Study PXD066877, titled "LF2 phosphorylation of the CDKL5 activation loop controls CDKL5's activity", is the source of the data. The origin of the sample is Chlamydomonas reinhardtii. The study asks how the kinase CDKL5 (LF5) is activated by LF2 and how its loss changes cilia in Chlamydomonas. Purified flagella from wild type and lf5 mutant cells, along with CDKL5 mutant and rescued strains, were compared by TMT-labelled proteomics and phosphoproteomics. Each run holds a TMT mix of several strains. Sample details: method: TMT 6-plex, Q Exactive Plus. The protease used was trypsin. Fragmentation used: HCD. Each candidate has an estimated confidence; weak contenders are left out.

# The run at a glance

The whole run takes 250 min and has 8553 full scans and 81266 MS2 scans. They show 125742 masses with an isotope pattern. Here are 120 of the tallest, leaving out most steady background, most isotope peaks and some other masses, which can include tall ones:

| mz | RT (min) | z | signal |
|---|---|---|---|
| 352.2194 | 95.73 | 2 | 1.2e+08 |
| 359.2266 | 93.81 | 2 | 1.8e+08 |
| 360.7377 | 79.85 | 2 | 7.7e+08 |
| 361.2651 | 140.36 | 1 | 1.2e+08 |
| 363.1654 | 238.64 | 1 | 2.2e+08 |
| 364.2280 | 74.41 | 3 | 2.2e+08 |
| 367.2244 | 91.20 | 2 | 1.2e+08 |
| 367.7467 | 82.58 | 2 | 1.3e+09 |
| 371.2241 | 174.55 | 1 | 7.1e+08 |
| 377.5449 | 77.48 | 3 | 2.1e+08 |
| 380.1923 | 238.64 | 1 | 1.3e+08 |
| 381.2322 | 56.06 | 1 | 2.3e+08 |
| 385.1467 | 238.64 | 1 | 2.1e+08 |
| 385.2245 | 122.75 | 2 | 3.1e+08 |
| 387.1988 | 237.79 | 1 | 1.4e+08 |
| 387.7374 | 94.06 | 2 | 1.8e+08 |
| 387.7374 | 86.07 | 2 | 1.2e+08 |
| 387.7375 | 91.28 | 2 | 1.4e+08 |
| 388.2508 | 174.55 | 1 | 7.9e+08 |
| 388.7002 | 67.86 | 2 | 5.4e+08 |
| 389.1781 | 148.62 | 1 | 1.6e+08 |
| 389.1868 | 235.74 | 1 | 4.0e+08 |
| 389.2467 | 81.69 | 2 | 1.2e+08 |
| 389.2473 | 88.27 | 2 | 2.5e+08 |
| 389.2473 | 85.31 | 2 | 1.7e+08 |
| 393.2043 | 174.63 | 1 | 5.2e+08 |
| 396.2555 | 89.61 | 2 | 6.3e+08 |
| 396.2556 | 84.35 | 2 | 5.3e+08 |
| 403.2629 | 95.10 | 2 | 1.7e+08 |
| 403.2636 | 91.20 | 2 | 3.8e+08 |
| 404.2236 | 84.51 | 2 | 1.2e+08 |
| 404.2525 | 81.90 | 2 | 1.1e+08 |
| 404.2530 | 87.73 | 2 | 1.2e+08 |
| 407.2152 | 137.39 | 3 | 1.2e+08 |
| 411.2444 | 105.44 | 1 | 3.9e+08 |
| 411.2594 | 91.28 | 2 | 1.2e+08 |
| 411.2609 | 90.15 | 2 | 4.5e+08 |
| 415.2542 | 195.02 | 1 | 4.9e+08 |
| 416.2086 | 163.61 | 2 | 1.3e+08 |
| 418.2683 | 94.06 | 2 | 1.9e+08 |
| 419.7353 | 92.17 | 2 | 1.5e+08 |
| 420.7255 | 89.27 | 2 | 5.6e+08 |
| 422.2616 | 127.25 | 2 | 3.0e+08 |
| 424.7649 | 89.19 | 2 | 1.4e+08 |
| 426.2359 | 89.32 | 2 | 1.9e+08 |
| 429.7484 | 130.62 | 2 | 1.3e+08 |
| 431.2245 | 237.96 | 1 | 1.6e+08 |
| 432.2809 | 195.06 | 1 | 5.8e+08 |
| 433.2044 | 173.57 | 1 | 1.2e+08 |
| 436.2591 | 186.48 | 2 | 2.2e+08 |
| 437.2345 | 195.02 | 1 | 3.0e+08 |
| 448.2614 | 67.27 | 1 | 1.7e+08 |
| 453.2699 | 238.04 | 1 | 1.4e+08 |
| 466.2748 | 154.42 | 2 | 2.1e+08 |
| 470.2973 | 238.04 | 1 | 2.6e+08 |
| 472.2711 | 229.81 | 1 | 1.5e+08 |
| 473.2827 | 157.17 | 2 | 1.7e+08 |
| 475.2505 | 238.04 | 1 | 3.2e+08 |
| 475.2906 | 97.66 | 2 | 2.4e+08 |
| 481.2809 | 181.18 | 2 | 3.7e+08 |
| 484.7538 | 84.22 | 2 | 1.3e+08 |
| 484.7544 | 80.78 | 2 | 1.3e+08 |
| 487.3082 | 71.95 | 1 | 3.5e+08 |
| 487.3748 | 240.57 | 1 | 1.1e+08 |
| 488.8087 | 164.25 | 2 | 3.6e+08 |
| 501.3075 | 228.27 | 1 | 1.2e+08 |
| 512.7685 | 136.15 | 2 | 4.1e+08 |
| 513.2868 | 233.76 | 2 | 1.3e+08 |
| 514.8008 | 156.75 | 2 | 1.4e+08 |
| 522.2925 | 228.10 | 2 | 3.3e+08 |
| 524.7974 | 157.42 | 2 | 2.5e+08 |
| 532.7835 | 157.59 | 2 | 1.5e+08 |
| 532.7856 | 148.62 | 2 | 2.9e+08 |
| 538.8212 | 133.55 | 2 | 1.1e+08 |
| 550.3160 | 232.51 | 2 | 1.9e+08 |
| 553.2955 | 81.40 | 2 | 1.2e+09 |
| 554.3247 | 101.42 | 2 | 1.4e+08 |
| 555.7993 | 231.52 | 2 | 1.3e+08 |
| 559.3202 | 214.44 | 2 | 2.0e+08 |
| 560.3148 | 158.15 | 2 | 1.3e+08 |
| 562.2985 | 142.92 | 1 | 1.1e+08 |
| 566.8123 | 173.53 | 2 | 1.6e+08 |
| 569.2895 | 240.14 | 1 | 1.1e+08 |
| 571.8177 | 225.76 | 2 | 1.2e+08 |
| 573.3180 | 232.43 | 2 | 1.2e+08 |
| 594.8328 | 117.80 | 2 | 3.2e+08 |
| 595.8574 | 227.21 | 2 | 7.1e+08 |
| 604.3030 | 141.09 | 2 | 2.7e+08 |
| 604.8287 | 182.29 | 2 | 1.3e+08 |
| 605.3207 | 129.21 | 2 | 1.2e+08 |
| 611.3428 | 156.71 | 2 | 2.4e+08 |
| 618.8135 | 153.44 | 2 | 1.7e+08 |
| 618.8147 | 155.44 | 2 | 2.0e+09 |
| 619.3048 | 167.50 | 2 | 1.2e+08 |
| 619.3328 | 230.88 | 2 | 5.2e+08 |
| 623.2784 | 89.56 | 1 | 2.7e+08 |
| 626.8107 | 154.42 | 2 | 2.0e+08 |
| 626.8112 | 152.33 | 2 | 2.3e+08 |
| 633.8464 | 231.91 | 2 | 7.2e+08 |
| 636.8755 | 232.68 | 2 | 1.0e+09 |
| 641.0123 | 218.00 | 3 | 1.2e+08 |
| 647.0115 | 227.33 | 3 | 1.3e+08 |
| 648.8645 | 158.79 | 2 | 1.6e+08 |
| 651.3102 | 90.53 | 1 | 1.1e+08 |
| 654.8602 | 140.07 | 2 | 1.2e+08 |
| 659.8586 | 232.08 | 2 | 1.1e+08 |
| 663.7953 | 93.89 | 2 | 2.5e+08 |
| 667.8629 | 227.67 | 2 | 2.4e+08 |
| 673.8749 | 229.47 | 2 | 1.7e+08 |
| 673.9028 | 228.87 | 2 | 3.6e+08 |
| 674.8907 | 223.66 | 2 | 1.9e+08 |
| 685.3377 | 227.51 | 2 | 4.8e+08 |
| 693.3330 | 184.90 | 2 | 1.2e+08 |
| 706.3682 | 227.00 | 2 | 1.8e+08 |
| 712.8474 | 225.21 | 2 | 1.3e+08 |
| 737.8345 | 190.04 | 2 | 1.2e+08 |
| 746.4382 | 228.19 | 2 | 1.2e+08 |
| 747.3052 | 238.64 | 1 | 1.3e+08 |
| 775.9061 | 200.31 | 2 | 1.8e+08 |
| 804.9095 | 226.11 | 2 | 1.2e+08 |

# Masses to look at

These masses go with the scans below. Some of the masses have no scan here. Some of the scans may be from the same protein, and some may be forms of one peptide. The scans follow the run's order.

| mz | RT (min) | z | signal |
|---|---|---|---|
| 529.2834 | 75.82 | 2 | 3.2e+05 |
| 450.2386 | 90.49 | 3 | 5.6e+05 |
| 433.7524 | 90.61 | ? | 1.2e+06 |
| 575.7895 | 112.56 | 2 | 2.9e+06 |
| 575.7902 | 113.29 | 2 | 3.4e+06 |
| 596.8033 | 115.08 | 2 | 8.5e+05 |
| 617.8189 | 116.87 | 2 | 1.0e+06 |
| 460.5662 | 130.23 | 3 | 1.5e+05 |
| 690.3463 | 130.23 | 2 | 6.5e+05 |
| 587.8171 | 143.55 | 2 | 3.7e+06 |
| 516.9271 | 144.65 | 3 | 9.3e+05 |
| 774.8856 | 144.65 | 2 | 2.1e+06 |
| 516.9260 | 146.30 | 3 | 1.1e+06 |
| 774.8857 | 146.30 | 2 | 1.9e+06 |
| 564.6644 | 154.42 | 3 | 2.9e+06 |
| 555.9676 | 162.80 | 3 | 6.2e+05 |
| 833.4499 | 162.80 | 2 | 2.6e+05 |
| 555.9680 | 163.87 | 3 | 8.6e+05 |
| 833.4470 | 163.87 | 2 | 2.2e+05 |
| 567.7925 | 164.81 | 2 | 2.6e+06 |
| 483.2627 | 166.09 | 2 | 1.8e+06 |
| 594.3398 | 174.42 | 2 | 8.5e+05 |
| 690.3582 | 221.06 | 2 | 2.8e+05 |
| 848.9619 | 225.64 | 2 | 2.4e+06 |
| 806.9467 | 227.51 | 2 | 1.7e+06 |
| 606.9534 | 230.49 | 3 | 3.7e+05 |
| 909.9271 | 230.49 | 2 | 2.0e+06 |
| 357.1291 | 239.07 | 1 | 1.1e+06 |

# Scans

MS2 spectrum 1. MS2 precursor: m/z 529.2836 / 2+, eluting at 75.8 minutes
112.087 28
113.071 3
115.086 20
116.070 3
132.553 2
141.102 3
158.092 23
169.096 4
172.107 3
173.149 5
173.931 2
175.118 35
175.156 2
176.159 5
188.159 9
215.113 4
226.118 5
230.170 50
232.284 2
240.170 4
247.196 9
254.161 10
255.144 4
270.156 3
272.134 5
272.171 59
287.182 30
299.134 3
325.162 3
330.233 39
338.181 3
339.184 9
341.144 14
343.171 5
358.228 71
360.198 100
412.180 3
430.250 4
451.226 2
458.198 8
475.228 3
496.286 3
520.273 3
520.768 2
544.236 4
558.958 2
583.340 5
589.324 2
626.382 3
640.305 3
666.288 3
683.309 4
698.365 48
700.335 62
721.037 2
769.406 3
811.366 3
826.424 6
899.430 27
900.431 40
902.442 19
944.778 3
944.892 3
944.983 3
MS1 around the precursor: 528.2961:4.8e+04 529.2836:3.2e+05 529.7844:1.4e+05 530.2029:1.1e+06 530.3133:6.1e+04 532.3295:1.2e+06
What each peak is: 175.118 = y1, 360.198 = y4, 475.228 = y5, 700.335 = y7, 358.228 = b1, 583.340 = b3, 698.365 = b4, 769.406 = b5, 826.424 = b6, 158.092 = y1-NH3, 215.113 = y2-NH3, 272.134 = y3-NH3, 343.171 = y4-NH3, 458.198 = y5-NH3, 683.309 = y7-NH3, 330.233 = a1, 520.273 = precursor-H2O++, 520.768 = precursor-NH3++, 226.118 = int. PQ, 341.144 = int. PQD, 412.180 = int. PQDA, 112.087 = R-NH3 immonium, 230.170 = whole tag
Leading candidate: [+229.1629]-QPQDAGGR (high)

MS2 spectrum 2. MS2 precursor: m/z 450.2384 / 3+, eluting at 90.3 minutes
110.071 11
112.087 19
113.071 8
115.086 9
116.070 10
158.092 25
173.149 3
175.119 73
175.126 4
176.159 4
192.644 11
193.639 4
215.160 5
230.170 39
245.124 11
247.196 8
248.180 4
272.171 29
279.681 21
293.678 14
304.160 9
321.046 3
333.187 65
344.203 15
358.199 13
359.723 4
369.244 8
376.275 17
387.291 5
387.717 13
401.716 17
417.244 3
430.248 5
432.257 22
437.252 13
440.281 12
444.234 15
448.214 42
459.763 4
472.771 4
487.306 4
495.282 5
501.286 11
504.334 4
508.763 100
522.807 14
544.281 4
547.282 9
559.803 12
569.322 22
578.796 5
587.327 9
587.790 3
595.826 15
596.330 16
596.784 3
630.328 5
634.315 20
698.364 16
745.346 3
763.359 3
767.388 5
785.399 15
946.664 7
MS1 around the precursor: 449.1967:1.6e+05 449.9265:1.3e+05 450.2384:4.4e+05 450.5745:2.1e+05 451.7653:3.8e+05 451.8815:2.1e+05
What each peak is: 175.119 = y1, 333.187 = y3, 448.214 = y4, 547.282 = y5, 634.315 = y6, 763.359 = y7, 193.639 = b1++, 293.678 = b3++, 358.199 = b4++, 401.716 = b5++, 508.763 = b7++, 544.281 = b8++, 158.092 = y1-NH3, 245.124 = y2-NH3, 745.346 = y7-H2O, 440.281 = b2-NH3, 569.322 = b3-NH3, 698.364 = b4-NH3, 785.399 = b5-NH3, 578.796 = b9-H2O++, 444.234 = precursor-H2O+++, 112.087 = R-NH3 immonium, 230.170 = whole tag
Leading candidate: [+229.1629]-RAEESVDASR (very high)

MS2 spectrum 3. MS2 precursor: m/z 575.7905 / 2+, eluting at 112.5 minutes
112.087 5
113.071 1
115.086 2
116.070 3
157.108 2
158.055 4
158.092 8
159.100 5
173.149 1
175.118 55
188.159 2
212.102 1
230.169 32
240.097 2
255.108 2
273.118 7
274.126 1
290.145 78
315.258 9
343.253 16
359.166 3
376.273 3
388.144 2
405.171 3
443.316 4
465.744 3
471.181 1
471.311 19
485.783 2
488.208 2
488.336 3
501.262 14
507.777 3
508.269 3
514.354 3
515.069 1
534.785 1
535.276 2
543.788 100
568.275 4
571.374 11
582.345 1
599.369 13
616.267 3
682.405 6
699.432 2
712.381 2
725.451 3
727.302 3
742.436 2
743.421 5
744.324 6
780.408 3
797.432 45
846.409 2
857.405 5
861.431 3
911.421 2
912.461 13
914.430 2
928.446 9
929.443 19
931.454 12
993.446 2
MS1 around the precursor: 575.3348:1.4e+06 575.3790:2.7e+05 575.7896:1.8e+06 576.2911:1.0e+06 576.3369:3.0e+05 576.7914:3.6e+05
What each peak is: 175.118 = y1, 290.145 = y2, 405.171 = y3, 343.253 = b1, 471.311 = b2, 599.369 = b3, 861.431 = b5, 157.108 = y1-H2O, 158.092 = y1-NH3, 273.118 = y2-NH3, 388.144 = y3-NH3, 488.208 = y4-CH4SO, 616.267 = y5-CH4SO, 744.324 = y6-CH4SO, 582.345 = b3-NH3, 682.405 = b4-CH4SO, 797.432 = b5-CH4SO, 912.461 = b6-CH4SO, 315.258 = a1, 443.316 = a2, 571.374 = a3, 543.788 = precursor-CH4SO++, 112.087 = R-NH3 immonium, 230.169 = whole tag
Leading candidate: [+229.1629]-LQQM[+15.9949]DDR (very high)

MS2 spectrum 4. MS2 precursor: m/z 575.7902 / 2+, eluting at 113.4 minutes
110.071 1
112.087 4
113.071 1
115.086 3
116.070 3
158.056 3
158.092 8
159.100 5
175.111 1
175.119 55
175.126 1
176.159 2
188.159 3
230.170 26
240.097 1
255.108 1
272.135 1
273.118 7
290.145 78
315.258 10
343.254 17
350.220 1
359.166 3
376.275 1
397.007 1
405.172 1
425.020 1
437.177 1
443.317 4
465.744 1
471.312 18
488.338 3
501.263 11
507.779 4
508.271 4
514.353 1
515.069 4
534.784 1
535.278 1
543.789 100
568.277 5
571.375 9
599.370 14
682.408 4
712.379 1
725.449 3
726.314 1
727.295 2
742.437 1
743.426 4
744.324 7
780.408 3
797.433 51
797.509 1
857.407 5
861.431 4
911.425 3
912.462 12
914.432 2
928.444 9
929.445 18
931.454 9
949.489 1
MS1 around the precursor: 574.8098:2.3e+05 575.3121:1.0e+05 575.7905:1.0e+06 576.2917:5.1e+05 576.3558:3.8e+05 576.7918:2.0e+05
The same precursor as scan 3. The peaks in common include scan 3's b1, b2, b3, b5, y1, y2 and y3.
What each peak is: 175.119 = y1, 290.145 = y2, 405.172 = y3, 343.254 = b1, 471.312 = b2, 599.370 = b3, 861.431 = b5, 158.092 = y1-NH3, 272.135 = y2-H2O, 273.118 = y2-NH3, 744.324 = y6-CH4SO, 682.408 = b4-CH4SO, 797.433 = b5-CH4SO, 912.462 = b6-CH4SO, 315.258 = a1, 443.317 = a2, 571.375 = a3, 543.789 = precursor-CH4SO++, 112.087 = R-NH3 immonium, 230.170 = whole tag
Leading candidate: [+229.1629]-LQQM[+15.9949]DDR (very high)

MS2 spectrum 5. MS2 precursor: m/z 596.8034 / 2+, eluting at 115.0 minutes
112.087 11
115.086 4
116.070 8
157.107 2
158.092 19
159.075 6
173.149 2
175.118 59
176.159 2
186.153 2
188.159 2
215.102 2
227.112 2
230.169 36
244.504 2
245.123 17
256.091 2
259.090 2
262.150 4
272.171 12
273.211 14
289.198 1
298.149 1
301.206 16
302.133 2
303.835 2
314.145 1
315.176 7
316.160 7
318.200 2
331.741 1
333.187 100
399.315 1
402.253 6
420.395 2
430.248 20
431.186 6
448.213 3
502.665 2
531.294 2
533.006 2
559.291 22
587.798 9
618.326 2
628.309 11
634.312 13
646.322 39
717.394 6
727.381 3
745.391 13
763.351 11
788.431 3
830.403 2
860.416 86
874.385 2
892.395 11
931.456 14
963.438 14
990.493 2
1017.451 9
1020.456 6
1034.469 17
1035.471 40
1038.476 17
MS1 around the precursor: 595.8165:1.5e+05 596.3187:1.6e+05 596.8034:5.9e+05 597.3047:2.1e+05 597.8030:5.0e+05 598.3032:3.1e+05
Compared with scan 2, the neutral mass is about 156.10 Da lighter. The peaks in common include that scan's y1, y3, y4, y6 and y7.
What each peak is: 175.118 = y1, 262.150 = y2, 333.187 = y3, 448.213 = y4, 634.312 = y6, 763.351 = y7, 892.395 = y8, 301.206 = b1, 430.248 = b2, 559.291 = b3, 646.322 = b4, 745.391 = b5, 860.416 = b6, 931.456 = b7, 157.107 = y1-H2O, 158.092 = y1-NH3, 245.123 = y2-NH3, 315.176 = y3-H2O, 316.160 = y3-NH3, 431.186 = y4-NH3, 874.385 = y8-H2O, 628.309 = b4-H2O, 727.381 = b5-H2O, 273.211 = a1, 402.253 = a2, 531.294 = a3, 618.326 = a4, 717.394 = a5, 587.798 = precursor-H2O++, 159.075 = int. AS, 215.102 = int. VD, 259.090 = int. EE, 302.133 = int. SVD, 112.087 = R-NH3 immonium, 230.169 = whole tag
Leading candidate: [+229.1629]-AEESVDASR (very high)

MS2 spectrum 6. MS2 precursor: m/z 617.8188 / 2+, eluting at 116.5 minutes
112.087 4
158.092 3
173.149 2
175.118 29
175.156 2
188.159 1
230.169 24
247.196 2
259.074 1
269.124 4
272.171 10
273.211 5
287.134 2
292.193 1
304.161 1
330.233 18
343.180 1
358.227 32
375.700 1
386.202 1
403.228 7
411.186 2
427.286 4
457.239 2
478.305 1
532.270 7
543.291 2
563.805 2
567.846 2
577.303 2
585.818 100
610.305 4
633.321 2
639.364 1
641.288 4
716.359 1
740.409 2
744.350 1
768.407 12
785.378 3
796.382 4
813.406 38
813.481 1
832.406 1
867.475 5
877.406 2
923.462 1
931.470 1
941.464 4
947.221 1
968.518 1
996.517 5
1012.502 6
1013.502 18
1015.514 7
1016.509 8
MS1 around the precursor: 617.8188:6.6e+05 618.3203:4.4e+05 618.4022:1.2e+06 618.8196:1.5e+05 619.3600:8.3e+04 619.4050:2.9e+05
What each peak is: 175.118 = y1, 304.161 = y2, 403.228 = y3, 532.270 = y4, 633.321 = y5, 877.406 = y7, 358.227 = b1, 832.406 = b5, 931.470 = b6, 158.092 = y1-NH3, 287.134 = y2-NH3, 386.202 = y3-NH3, 716.359 = y6-CH4SO, 813.406 = y7-CH4SO, 639.364 = b4-CH4SO, 768.407 = b5-CH4SO, 867.475 = b6-CH4SO, 996.517 = b7-CH4SO, 330.233 = a1, 427.286 = a2, 585.818 = precursor-CH4SO++, 112.087 = R-NH3 immonium, 230.169 = whole tag
Leading candidate: [+229.1629]-QPM[+15.9949]TEVER (very high)

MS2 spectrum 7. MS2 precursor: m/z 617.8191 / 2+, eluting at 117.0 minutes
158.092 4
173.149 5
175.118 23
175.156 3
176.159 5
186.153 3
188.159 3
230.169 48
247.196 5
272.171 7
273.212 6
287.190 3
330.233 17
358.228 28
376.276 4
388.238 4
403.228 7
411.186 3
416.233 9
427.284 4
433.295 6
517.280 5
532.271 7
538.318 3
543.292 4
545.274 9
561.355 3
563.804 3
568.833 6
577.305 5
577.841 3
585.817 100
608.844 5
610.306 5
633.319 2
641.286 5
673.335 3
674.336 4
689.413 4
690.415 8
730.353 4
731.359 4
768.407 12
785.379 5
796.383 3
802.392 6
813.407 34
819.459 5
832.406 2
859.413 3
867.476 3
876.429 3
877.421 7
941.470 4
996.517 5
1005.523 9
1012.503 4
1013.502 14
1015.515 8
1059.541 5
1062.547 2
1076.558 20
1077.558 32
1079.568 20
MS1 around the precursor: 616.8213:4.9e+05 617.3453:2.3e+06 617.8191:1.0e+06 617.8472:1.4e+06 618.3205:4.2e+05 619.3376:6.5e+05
Same precursor as scan 6. Recurring here: that scan's b1, b5, y1, y3, y4 and y5.
What each peak is: 175.118 = y1, 403.228 = y3, 532.271 = y4, 633.319 = y5, 358.228 = b1, 832.406 = b5, 158.092 = y1-NH3, 813.407 = y7-CH4SO, 538.318 = b3-CH4SO, 768.407 = b5-CH4SO, 867.476 = b6-CH4SO, 996.517 = b7-CH4SO, 330.233 = a1, 427.284 = a2, 585.817 = precursor-CH4SO++, 230.169 = whole tag
Leading candidate: [+229.1629]-QPM[+15.9949]TEVER (very high)

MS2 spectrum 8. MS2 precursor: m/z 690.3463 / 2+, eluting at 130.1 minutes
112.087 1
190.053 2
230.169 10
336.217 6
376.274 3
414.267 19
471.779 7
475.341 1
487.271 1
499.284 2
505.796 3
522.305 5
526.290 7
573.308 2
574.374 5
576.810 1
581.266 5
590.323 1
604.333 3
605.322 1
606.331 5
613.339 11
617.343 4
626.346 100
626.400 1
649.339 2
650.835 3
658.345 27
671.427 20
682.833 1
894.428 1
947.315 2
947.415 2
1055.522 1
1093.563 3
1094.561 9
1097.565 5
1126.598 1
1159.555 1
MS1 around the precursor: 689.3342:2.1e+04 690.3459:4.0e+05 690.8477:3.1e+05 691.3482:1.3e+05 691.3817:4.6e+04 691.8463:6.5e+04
What each peak is: 376.274 = y1, 574.374 = y3, 671.427 = y4, 336.217 = y4++, 414.267 = y5++, 471.779 = y6++, 522.305 = y7++, 190.053 = b1, 658.345 = precursor-CH4SO++, 112.087 = R-NH3 immonium, 230.169 = whole tag
Leading candidate: [+42.0106]-M[+15.9949]M[+15.9949]TDRPPTK[+229.1629] (high)

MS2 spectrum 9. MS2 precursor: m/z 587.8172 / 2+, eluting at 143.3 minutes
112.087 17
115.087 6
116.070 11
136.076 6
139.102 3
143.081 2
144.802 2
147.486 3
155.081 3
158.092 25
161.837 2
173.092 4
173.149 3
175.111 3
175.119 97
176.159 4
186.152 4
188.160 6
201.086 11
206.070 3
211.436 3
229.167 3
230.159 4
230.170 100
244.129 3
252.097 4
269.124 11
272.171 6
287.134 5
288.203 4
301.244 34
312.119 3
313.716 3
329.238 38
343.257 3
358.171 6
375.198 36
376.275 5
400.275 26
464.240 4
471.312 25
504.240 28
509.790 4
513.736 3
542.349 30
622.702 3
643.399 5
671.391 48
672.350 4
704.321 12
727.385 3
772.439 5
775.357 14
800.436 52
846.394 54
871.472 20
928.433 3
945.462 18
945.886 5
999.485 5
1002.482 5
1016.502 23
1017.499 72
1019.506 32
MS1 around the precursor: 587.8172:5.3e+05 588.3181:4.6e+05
What each peak is: 175.119 = y1, 375.198 = y3, 504.240 = y4, 704.321 = y6, 775.357 = y7, 846.394 = y8, 329.238 = b1, 400.275 = b2, 471.312 = b3, 542.349 = b4, 671.391 = b5, 800.436 = b6, 871.472 = b7, 158.092 = y1-NH3, 287.134 = y2-NH3, 358.171 = y3-NH3, 301.244 = a1, 643.399 = a5, 772.439 = a6, 115.087 = int. AA-CO, 143.081 = int. AA, 173.092 = int. AE-CO, 201.086 = int. AE, 112.087 = R-NH3 immonium, 230.170 = whole tag
Leading candidate: [+229.1629]-VAAAEEAER (very high)

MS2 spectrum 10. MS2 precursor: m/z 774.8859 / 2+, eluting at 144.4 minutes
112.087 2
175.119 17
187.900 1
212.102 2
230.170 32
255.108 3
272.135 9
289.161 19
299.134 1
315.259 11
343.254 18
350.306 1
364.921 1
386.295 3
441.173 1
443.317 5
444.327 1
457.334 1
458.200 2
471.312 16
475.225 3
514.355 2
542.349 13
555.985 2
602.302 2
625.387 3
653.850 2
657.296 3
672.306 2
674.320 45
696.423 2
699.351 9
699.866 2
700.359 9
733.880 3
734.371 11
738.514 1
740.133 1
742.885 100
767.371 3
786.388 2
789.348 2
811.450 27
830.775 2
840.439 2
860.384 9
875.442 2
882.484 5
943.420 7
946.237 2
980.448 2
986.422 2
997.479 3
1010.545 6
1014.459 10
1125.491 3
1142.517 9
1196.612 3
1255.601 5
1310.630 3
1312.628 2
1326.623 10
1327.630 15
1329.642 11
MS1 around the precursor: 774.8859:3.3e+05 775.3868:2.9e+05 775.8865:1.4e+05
What each peak is: 175.119 = y1, 289.161 = y2, 475.225 = y4, 674.320 = y6, 789.348 = y7, 860.384 = y8, 343.254 = b1, 471.312 = b2, 542.349 = b3, 875.442 = b6, 272.135 = y2-NH3, 458.200 = y4-NH3, 657.296 = y6-NH3, 943.420 = y9-CH4SO, 1014.459 = y10-CH4SO, 1142.517 = y11-CH4SO, 625.387 = b4-CH4SO, 696.423 = b5-CH4SO, 811.450 = b6-CH4SO, 882.484 = b7-CH4SO, 1010.545 = b8-CH4SO, 1196.612 = b10-CH4SO, 315.259 = a1, 443.317 = a2, 514.355 = a3, 742.885 = precursor-CH4SO++, 112.087 = R-NH3 immonium, 230.170 = whole tag
Leading candidate: [+229.1629]-LQAM[+15.9949]ADAQGENR (very high)

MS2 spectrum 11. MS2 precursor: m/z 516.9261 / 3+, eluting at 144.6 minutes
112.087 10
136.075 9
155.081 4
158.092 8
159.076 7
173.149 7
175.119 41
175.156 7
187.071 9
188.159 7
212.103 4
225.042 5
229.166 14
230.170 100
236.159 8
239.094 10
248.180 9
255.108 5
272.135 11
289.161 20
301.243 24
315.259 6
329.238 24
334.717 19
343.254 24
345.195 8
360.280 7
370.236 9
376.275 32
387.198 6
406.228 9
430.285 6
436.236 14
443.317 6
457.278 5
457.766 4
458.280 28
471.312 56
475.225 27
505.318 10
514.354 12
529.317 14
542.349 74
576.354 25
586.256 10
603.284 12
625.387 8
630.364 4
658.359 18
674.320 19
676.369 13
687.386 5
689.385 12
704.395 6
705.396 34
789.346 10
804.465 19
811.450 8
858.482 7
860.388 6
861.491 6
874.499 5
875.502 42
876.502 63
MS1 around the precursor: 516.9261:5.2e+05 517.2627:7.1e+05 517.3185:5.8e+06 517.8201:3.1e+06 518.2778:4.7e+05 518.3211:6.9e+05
The same neutral mass as scan 10, at another charge and at about the same time. Recurring here: that scan's b2, b3, y1, y2, y4, y6, y7 and y8.
What each peak is: 175.119 = y1, 289.161 = y2, 475.225 = y4, 603.284 = y5, 674.320 = y6, 789.346 = y7, 860.388 = y8, 343.254 = b1, 471.312 = b2, 542.349 = b3, 689.385 = b4, 158.092 = y1-NH3, 272.135 = y2-NH3, 586.256 = y5-NH3, 625.387 = b4-CH4SO, 811.450 = b6-CH4SO, 315.259 = a1, 443.317 = a2, 514.354 = a3, 112.087 = R-NH3 immonium, 230.170 = whole tag
Leading candidate: [+229.1629]-LQAM[+15.9949]ADAQGENR (very high)

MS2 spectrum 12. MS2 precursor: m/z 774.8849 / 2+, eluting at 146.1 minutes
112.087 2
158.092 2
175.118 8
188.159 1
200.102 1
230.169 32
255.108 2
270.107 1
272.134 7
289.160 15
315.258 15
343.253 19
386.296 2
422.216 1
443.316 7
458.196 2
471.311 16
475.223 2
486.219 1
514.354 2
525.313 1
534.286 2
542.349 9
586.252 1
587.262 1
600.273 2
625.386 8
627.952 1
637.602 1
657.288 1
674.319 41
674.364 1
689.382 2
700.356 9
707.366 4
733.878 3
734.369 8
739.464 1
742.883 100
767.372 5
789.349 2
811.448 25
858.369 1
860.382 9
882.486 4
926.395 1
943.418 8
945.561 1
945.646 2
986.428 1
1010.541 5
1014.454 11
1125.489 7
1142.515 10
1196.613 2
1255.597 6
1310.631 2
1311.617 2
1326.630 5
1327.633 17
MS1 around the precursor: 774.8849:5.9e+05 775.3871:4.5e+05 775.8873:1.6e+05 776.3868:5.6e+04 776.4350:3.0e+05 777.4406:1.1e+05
Same neutral mass as scan 11, at another charge, but 2 min later. Shared peaks include scan 11's b3, b4, y1, y2, y4, y6, y7 and y8.
What each peak is: 175.118 = y1, 289.160 = y2, 475.223 = y4, 674.319 = y6, 789.349 = y7, 860.382 = y8, 343.253 = b1, 471.311 = b2, 542.349 = b3, 689.382 = b4, 158.092 = y1-NH3, 272.134 = y2-NH3, 458.196 = y4-NH3, 586.252 = y5-NH3, 657.288 = y6-NH3, 943.418 = y9-CH4SO, 1014.454 = y10-CH4SO, 1142.515 = y11-CH4SO, 625.386 = b4-CH4SO, 811.448 = b6-CH4SO, 882.486 = b7-CH4SO, 1010.541 = b8-CH4SO, 1196.613 = b10-CH4SO, 315.258 = a1, 443.316 = a2, 514.354 = a3, 742.883 = precursor-CH4SO++, 112.087 = R-NH3 immonium, 230.169 = whole tag
Leading candidate: [+229.1629]-LQAM[+15.9949]ADAQGENR (very high)

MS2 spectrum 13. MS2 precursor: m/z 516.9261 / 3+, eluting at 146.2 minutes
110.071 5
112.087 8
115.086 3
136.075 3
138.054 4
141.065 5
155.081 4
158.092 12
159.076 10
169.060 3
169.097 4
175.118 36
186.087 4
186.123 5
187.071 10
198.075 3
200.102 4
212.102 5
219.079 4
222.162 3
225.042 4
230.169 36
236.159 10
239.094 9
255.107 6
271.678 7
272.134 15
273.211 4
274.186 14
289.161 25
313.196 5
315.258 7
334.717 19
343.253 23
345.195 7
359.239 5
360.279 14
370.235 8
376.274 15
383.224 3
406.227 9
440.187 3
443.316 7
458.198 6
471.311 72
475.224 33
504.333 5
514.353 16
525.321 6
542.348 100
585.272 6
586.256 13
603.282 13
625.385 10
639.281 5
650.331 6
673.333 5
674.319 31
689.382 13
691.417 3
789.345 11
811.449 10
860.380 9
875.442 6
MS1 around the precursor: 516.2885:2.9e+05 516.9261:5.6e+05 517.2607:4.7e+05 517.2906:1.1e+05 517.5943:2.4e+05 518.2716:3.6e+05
The same precursor as scan 11, but 2 min later. The peaks in common include that scan's b4, y1, y2, y4, y5, y6, y7 and y8.
What each peak is: 175.118 = y1, 289.161 = y2, 475.224 = y4, 603.282 = y5, 674.319 = y6, 789.345 = y7, 860.380 = y8, 343.253 = b1, 471.311 = b2, 542.348 = b3, 689.382 = b4, 875.442 = b6, 158.092 = y1-NH3, 272.134 = y2-NH3, 458.198 = y4-NH3, 585.272 = y5-H2O, 586.256 = y5-NH3, 525.321 = b3-NH3, 625.385 = b4-CH4SO, 811.449 = b6-CH4SO, 315.258 = a1, 443.316 = a2, 514.353 = a3, 159.076 = int. AD-CO, 186.087 = int. QG, 187.071 = int. AD, 200.102 = int. QA, 219.079 = int. AM[+15.9949], 112.087 = R-NH3 immonium, 230.169 = whole tag
Leading candidate: [+229.1629]-LQAM[+15.9949]ADAQGENR (very high)

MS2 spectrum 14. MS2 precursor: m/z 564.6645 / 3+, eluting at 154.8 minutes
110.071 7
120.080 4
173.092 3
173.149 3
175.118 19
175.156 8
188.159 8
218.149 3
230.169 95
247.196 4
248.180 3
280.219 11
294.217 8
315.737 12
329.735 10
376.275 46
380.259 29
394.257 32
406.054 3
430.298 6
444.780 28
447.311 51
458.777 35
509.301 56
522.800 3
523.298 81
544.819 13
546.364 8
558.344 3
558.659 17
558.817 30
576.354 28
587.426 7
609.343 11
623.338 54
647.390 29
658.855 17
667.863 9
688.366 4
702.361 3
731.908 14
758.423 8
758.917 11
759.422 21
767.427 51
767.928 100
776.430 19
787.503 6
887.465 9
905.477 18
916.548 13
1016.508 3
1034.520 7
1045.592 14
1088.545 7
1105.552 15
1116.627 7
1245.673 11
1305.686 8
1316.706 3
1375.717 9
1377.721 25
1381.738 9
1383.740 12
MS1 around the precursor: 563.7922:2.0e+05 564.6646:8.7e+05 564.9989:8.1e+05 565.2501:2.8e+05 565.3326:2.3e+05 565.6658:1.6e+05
What each peak is: 376.275 = y1, 447.311 = y2, 576.354 = y3, 647.390 = y4, 776.430 = y5, 905.477 = y6, 1034.520 = y7, 1105.552 = y8, 587.426 = b1, 294.217 = b1++, 329.735 = b2++, 787.503 = b3, 394.257 = b3++, 916.548 = b4, 458.777 = b4++, 1045.592 = b5, 523.298 = b5++, 1116.627 = b6, 558.817 = b6++, 1245.673 = b7, 623.338 = b7++, 1316.706 = b8, 658.855 = b8++, 558.344 = y3-H2O, 758.423 = y5-H2O, 887.465 = y6-H2O, 1016.508 = y7-H2O, 558.659 = precursor-H2O+++, 230.169 = whole tag
Leading candidate: [+229.1629]-K[+229.1629]AEEEAEAK[+229.1629] (very high)

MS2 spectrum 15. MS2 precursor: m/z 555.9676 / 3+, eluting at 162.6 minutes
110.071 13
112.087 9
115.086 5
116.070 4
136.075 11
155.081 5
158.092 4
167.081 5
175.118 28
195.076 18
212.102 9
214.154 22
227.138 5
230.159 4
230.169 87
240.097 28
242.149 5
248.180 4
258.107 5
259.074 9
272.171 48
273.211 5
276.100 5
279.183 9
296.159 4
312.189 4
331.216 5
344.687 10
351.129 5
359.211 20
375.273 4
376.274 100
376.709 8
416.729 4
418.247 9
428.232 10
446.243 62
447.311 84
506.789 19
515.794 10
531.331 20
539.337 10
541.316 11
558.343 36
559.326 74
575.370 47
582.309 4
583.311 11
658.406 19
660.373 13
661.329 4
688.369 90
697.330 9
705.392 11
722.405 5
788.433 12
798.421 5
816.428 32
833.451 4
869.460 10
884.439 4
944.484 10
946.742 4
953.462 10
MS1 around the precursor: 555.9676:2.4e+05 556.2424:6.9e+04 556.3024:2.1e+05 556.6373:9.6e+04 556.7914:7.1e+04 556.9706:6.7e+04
What each peak is: 376.274 = y1, 447.311 = y2, 575.370 = y3, 722.405 = y4, 359.211 = b1, 446.243 = b2, 559.326 = b3, 688.369 = b4, 816.428 = b5, 944.484 = b6, 558.343 = y3-NH3, 658.406 = y4-CH4SO, 428.232 = b2-H2O, 541.316 = b3-H2O, 798.421 = b5-H2O, 331.216 = a1, 418.247 = a2, 531.331 = a3, 660.373 = a4, 788.433 = a5, 240.097 = int. EQ-H2O, 258.107 = int. EQ, 276.100 = int. QM[+15.9949], 230.169 = whole tag
Leading candidate: [+229.1629]-ESIEQQM[+15.9949]QAK[+229.1629] (very high)

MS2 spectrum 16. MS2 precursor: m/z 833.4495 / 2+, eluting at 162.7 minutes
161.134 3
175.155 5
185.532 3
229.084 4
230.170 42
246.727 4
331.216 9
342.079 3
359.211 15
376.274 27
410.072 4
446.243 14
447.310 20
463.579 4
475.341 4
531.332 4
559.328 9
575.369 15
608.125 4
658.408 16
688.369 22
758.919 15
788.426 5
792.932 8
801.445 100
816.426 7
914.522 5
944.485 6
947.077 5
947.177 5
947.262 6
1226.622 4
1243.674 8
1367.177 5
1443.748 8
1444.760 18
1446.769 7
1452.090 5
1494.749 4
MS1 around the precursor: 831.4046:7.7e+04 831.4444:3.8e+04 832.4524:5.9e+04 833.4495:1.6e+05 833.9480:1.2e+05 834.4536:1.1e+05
The same neutral mass as scan 15, in a different charge state and at about the same time. The peaks in common include that scan's b2, b3, b4, b5, b6, y1, y2 and y3.
What each peak is: 376.274 = y1, 447.310 = y2, 575.369 = y3, 359.211 = b1, 446.243 = b2, 559.328 = b3, 688.369 = b4, 816.426 = b5, 944.485 = b6, 658.408 = y4-CH4SO, 914.522 = y6-CH4SO, 1243.674 = y9-CH4SO, 1226.622 = b9-CH4SO, 331.216 = a1, 531.332 = a3, 801.445 = precursor-CH4SO++, 230.170 = whole tag
Leading candidate: [+229.1629]-ESIEQQM[+15.9949]QAK[+229.1629] (very high)

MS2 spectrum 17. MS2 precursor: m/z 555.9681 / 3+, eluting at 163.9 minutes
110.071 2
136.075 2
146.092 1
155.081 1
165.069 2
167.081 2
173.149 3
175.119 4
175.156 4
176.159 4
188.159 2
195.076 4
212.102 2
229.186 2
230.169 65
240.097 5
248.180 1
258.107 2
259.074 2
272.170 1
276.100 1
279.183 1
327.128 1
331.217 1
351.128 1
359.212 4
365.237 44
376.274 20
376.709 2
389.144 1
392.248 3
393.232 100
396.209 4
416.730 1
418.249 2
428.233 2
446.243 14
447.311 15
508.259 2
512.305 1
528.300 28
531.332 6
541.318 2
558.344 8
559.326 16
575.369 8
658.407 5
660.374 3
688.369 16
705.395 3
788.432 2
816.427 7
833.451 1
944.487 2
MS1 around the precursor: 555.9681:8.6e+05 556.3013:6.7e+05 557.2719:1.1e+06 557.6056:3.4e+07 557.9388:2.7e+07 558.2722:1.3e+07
The same precursor as scan 15. Shared peaks include that scan's b2, b3, b4, b5, b6, y1, y2 and y3.
What each peak is: 376.274 = y1, 447.311 = y2, 575.369 = y3, 359.212 = b1, 446.243 = b2, 559.326 = b3, 688.369 = b4, 816.427 = b5, 944.487 = b6, 558.344 = y3-NH3, 658.407 = y4-CH4SO, 428.233 = b2-H2O, 541.318 = b3-H2O, 331.217 = a1, 418.249 = a2, 531.332 = a3, 660.374 = a4, 788.432 = a5, 230.169 = whole tag
Leading candidate: [+229.1629]-ESIEQQM[+15.9949]QAK[+229.1629] (very high)

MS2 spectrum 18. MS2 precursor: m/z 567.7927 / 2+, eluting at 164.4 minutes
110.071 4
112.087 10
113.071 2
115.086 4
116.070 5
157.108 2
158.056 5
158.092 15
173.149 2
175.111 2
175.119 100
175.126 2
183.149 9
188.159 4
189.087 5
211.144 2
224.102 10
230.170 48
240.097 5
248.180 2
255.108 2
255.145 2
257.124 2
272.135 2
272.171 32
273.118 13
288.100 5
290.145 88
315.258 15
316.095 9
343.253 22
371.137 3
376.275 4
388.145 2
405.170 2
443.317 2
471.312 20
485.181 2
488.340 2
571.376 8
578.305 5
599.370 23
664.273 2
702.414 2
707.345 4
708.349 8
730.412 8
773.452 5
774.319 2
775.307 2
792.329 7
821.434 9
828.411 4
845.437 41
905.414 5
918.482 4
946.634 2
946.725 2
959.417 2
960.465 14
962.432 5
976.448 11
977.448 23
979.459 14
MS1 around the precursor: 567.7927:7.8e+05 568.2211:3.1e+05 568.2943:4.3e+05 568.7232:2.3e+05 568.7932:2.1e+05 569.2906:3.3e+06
Compared with scan 4, this peptide measures about 16.00 Da lighter. Shared peaks include that scan's b1, b2, b3, y1, y2 and y3. Moved by the same mass: scan 4's b5 to 845.437.
What each peak is: 175.119 = y1, 290.145 = y2, 405.170 = y3, 664.273 = y5, 792.329 = y6, 343.253 = b1, 471.312 = b2, 599.370 = b3, 730.412 = b4, 845.437 = b5, 960.465 = b6, 157.108 = y1-H2O, 158.092 = y1-NH3, 272.135 = y2-H2O, 273.118 = y2-NH3, 388.145 = y3-NH3, 774.319 = y6-H2O, 775.307 = y6-NH3, 828.411 = b5-NH3, 315.258 = a1, 443.317 = a2, 571.376 = a3, 702.414 = a4, 257.124 = int. QQ, 112.087 = R-NH3 immonium, 230.170 = whole tag
Leading candidate: [+229.1629]-LQQMDDR (very high)

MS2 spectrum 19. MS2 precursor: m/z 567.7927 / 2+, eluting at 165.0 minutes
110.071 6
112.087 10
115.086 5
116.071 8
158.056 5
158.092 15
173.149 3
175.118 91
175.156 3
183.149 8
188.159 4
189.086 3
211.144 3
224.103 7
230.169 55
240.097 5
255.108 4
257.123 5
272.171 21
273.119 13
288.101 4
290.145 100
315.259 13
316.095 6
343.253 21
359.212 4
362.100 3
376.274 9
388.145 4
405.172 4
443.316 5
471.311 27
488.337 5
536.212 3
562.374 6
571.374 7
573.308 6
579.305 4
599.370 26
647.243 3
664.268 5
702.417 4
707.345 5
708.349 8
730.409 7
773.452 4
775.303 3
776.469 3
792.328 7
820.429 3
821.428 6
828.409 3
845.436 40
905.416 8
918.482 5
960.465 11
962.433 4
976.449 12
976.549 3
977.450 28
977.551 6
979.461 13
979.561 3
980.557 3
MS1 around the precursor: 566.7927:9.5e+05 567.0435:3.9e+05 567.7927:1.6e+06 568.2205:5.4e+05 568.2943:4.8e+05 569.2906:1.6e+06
The same precursor as scan 18. Shared peaks include scan 18's b4, b5, b6, y1, y2, y3, y5 and y6.
What each peak is: 175.118 = y1, 290.145 = y2, 405.172 = y3, 536.212 = y4, 664.268 = y5, 792.328 = y6, 343.253 = b1, 471.311 = b2, 599.370 = b3, 730.409 = b4, 845.436 = b5, 960.465 = b6, 158.092 = y1-NH3, 273.119 = y2-NH3, 388.145 = y3-NH3, 647.243 = y5-NH3, 775.303 = y6-NH3, 828.409 = b5-NH3, 315.259 = a1, 443.316 = a2, 571.374 = a3, 702.417 = a4, 257.123 = int. QQ, 362.100 = int. MDD, 112.087 = R-NH3 immonium, 230.169 = whole tag
Leading candidate: [+229.1629]-LQQMDDR (very high)

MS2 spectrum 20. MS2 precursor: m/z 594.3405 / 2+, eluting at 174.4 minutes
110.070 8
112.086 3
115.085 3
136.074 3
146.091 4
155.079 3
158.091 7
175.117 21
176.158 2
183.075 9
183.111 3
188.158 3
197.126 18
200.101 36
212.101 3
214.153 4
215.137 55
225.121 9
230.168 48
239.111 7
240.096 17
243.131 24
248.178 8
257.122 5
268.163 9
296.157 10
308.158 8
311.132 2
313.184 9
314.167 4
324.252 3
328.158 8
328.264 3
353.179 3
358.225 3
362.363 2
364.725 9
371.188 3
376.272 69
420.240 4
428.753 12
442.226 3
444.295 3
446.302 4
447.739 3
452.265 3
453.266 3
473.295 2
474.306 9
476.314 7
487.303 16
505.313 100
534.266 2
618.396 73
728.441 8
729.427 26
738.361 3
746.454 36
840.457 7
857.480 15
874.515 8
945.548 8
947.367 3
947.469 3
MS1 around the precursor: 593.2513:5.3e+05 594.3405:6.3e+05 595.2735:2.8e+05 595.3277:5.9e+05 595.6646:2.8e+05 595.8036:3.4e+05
What each peak is: 376.272 = y1, 505.313 = y2, 618.396 = y3, 746.454 = y4, 874.515 = y5, 945.548 = y6, 243.131 = b2, 314.167 = b3, 442.226 = b4, 487.303 = y2-H2O, 728.441 = y4-H2O, 729.427 = y4-NH3, 364.725 = y4-H2O++, 857.480 = y5-NH3, 428.753 = y5-H2O++, 225.121 = b2-H2O, 296.157 = b3-H2O, 215.137 = a2, 200.101 = int. AQ, 257.122 = int. QQ, 313.184 = int. LAQ, 328.158 = int. AQQ, 353.179 = int. QIE-H2O, 371.188 = int. QIE, 230.168 = whole tag
Leading candidate: ELAQQIEK[+229.1629] (high)

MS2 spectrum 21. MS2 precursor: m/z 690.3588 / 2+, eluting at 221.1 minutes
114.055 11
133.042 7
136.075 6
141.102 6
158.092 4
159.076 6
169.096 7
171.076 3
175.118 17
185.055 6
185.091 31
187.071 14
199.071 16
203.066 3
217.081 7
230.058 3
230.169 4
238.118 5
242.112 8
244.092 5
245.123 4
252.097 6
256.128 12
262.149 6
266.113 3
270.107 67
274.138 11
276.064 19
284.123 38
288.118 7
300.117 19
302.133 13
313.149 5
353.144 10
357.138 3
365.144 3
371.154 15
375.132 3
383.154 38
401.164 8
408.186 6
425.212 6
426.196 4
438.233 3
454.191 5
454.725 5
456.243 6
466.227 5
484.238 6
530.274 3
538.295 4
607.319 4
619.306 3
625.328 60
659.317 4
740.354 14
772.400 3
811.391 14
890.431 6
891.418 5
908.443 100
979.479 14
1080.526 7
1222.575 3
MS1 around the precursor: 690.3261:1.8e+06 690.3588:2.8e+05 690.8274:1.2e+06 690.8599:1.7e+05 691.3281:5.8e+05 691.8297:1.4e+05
What each peak is: 175.118 = y1, 530.274 = b3, 659.317 = b4, 772.400 = b5, 158.092 = y1-NH3, 136.075 = Y immonium, 230.169 = whole tag
Leading candidate: [+229.1629]-NADELAQYAR (high)

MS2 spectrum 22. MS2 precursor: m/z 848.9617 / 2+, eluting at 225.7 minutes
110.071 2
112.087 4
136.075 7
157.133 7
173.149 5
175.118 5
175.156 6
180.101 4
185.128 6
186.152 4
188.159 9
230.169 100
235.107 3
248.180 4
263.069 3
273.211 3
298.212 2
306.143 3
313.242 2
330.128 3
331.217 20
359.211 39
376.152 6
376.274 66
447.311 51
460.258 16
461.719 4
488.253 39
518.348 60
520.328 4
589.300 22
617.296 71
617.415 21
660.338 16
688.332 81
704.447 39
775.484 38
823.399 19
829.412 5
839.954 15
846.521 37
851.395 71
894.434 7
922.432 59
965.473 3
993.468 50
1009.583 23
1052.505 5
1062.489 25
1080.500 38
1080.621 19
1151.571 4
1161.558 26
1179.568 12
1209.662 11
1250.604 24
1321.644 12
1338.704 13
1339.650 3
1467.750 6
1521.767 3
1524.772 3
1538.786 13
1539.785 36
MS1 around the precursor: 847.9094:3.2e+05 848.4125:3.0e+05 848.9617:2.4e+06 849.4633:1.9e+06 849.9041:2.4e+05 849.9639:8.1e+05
What each peak is: 376.274 = y1, 447.311 = y2, 518.348 = y3, 617.415 = y4, 704.447 = y5, 775.484 = y6, 846.521 = y7, 1009.583 = y8, 1080.621 = y9, 1209.662 = y10, 1338.704 = y11, 359.211 = b1, 488.253 = b2, 617.296 = b3, 688.332 = b4, 851.395 = b5, 922.432 = b6, 993.468 = b7, 1080.500 = b8, 1179.568 = b9, 1250.604 = b10, 1321.644 = b11, 1062.489 = b8-H2O, 1161.558 = b9-H2O, 331.217 = a1, 460.258 = a2, 589.300 = a3, 660.338 = a4, 823.399 = a5, 894.434 = a6, 965.473 = a7, 1052.505 = a8, 1151.571 = a9, 839.954 = precursor-H2O++, 235.107 = int. AY, 306.143 = int. AYA, 330.128 = int. EEA, 136.075 = Y immonium, 230.169 = whole tag
Leading candidate: [+229.1629]-EEEAYAASVAAK[+229.1629] (very high)

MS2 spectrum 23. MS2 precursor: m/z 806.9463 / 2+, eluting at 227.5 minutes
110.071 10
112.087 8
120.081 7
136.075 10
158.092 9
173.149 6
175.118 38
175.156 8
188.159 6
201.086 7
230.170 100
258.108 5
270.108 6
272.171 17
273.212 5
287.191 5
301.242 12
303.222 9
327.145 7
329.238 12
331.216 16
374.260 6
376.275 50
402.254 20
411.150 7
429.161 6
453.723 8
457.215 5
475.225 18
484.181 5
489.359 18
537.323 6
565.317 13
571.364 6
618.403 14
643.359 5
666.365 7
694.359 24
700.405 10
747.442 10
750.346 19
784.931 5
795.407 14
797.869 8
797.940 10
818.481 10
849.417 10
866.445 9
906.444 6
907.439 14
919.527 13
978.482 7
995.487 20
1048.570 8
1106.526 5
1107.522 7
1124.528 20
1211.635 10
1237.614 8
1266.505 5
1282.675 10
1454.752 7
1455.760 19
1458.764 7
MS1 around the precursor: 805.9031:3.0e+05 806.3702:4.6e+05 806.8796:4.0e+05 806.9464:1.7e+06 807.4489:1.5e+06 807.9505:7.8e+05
What each peak is: 376.275 = y1, 489.359 = y2, 618.403 = y3, 747.442 = y4, 818.481 = y5, 919.527 = y6, 1048.570 = y7, 1211.635 = y8, 1282.675 = y9, 331.216 = b1, 402.254 = b2, 565.317 = b3, 694.359 = b4, 795.407 = b5, 866.445 = b6, 995.487 = b7, 1124.528 = b8, 1237.614 = b9, 1106.526 = b8-H2O, 303.222 = a1, 374.260 = a2, 537.323 = a3, 666.365 = a4, 797.940 = precursor-H2O++, 201.086 = int. AE, 136.075 = Y immonium, 230.170 = whole tag
Leading candidate: [+229.1629]-TAYETAEELK[+229.1629] (very high)

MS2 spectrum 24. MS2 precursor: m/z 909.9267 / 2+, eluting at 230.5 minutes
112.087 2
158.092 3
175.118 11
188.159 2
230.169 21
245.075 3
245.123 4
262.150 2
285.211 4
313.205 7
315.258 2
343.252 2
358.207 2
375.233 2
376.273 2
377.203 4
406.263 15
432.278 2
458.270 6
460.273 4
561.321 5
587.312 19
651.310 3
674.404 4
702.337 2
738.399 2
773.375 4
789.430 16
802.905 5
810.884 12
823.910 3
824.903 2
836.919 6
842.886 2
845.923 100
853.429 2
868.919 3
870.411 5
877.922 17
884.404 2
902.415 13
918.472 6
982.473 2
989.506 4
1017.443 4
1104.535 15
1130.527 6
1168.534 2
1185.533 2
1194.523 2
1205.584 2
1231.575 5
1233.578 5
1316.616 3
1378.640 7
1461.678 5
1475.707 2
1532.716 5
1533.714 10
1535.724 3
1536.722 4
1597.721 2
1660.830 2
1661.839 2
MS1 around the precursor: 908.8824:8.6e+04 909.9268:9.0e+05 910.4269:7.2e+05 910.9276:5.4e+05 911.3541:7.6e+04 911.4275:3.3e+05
What each peak is: 175.118 = y1, 262.150 = y2, 375.233 = y3, 651.310 = y5, 1194.523 = y10, 377.203 = b1, 738.399 = b4, 853.429 = b5, 982.473 = b6, 1168.534 = b8, 158.092 = y1-NH3, 245.123 = y2-NH3, 358.207 = y3-NH3, 458.270 = y4-CH4SO, 587.312 = y5-CH4SO, 702.337 = y6-CH4SO, 773.375 = y7-CH4SO, 902.415 = y8-CH4SO, 1017.443 = y9-CH4SO, 1130.527 = y10-CH4SO, 1231.575 = y11-CH4SO, 1378.640 = y12-CH4SO, 460.273 = b2-CH4SO, 561.321 = b3-CH4SO, 674.404 = b4-CH4SO, 789.430 = b5-CH4SO, 918.472 = b6-CH4SO, 989.506 = b7-CH4SO, 1104.535 = b8-CH4SO, 1233.578 = b9-CH4SO, 877.922 = precursor-CH4SO++, 112.087 = R-NH3 immonium, 230.169 = whole tag
Leading candidate: [+229.1629]-M[+15.9949]FTLDEADEM[+15.9949]LSR (high)

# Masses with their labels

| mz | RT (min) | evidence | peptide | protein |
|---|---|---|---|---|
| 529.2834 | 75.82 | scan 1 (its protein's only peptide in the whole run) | [+229.1629]-QPQDAGGR | pyridoxal kinase (A0A2K3DX85) (rests on one peptide) |
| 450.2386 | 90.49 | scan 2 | [+229.1629]-RAEESVDASR | Trichohyalin-plectin-homology domain-containing protein (A0A2K3DZY8) |
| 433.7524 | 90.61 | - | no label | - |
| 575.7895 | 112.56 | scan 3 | [+229.1629]-LQQM[+15.9949]DDR | Trichohyalin-plectin-homology domain-containing protein (A0A2K3DZY8) |
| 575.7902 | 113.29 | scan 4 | [+229.1629]-LQQM[+15.9949]DDR | Trichohyalin-plectin-homology domain-containing protein (A0A2K3DZY8) |
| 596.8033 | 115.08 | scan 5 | [+229.1629]-AEESVDASR | Trichohyalin-plectin-homology domain-containing protein (A0A2K3DZY8) |
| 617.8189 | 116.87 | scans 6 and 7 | [+229.1629]-QPM[+15.9949]TEVER | Trichohyalin-plectin-homology domain-containing protein (A0A2K3DZY8) |
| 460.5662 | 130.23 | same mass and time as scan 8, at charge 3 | [+42.0106]-M[+15.9949]M[+15.9949]TDRPPTK[+229.1629] | Trichohyalin-plectin-homology domain-containing protein (A0A2K3DZY8) |
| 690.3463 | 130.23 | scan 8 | [+42.0106]-M[+15.9949]M[+15.9949]TDRPPTK[+229.1629] | Trichohyalin-plectin-homology domain-containing protein (A0A2K3DZY8) |
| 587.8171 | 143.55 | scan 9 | [+229.1629]-VAAAEEAER | Trichohyalin-plectin-homology domain-containing protein (A0A2K3DZY8) |
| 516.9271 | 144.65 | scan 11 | [+229.1629]-LQAM[+15.9949]ADAQGENR | Trichohyalin-plectin-homology domain-containing protein (A0A2K3DZY8) |
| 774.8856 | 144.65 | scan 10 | [+229.1629]-LQAM[+15.9949]ADAQGENR | Trichohyalin-plectin-homology domain-containing protein (A0A2K3DZY8) |
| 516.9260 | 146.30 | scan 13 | [+229.1629]-LQAM[+15.9949]ADAQGENR | Trichohyalin-plectin-homology domain-containing protein (A0A2K3DZY8) |
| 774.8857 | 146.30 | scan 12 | [+229.1629]-LQAM[+15.9949]ADAQGENR | Trichohyalin-plectin-homology domain-containing protein (A0A2K3DZY8) |
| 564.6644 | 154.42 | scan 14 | [+229.1629]-K[+229.1629]AEEEAEAK[+229.1629] | Trichohyalin-plectin-homology domain-containing protein (A0A2K3DZY8) |
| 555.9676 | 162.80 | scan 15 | [+229.1629]-ESIEQQM[+15.9949]QAK[+229.1629] | Trichohyalin-plectin-homology domain-containing protein (A0A2K3DZY8) |
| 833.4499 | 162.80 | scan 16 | [+229.1629]-ESIEQQM[+15.9949]QAK[+229.1629] | Trichohyalin-plectin-homology domain-containing protein (A0A2K3DZY8) |
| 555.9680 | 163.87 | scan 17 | [+229.1629]-ESIEQQM[+15.9949]QAK[+229.1629] | Trichohyalin-plectin-homology domain-containing protein (A0A2K3DZY8) |
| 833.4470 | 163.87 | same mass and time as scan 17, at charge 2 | [+229.1629]-ESIEQQM[+15.9949]QAK[+229.1629] | Trichohyalin-plectin-homology domain-containing protein (A0A2K3DZY8) |
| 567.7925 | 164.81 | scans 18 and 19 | [+229.1629]-LQQMDDR | Trichohyalin-plectin-homology domain-containing protein (A0A2K3DZY8) |
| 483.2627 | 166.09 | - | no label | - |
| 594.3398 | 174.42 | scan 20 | ELAQQIEK[+229.1629] | RNA helicase (A0A2K3DQS2) |
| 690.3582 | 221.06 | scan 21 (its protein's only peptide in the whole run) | [+229.1629]-NADELAQYAR | fructose-bisphosphate aldolase (A8I9H5) (rests on one peptide) |
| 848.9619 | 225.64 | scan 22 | [+229.1629]-EEEAYAASVAAK[+229.1629] | Trichohyalin-plectin-homology domain-containing protein (A0A2K3DZY8) |
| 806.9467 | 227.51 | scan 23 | [+229.1629]-TAYETAEELK[+229.1629] | Trichohyalin-plectin-homology domain-containing protein (A0A2K3DZY8) |
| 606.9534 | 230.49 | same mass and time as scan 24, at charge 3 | [+229.1629]-M[+15.9949]FTLDEADEM[+15.9949]LSR | RNA helicase (A0A2K3DQS2) |
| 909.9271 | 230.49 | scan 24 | [+229.1629]-M[+15.9949]FTLDEADEM[+15.9949]LSR | RNA helicase (A0A2K3DQS2) |
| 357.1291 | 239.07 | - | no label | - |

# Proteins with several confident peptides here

- Scans 2, 3, 4, 5, 6, 7, 8, 9, 10, 11, 12, 13, 14, 15, 16, 17, 18, 19, 22 and 23: 11 peptides of Trichohyalin-plectin-homology domain-containing protein (CHLRE_02g073500v5, A0A2K3DZY8). These scans cover residues 1-9, 206-214, 230-236, 248-267, 337-348, 407-427, 442-451 and 460-467 of its 502 residues.
- Scans 20 and 24: 2 peptides of RNA helicase (CHLRE_06g298650v5, A0A2K3DQS2). These scans cover residues 170-177 and 236-248 of its 464 residues.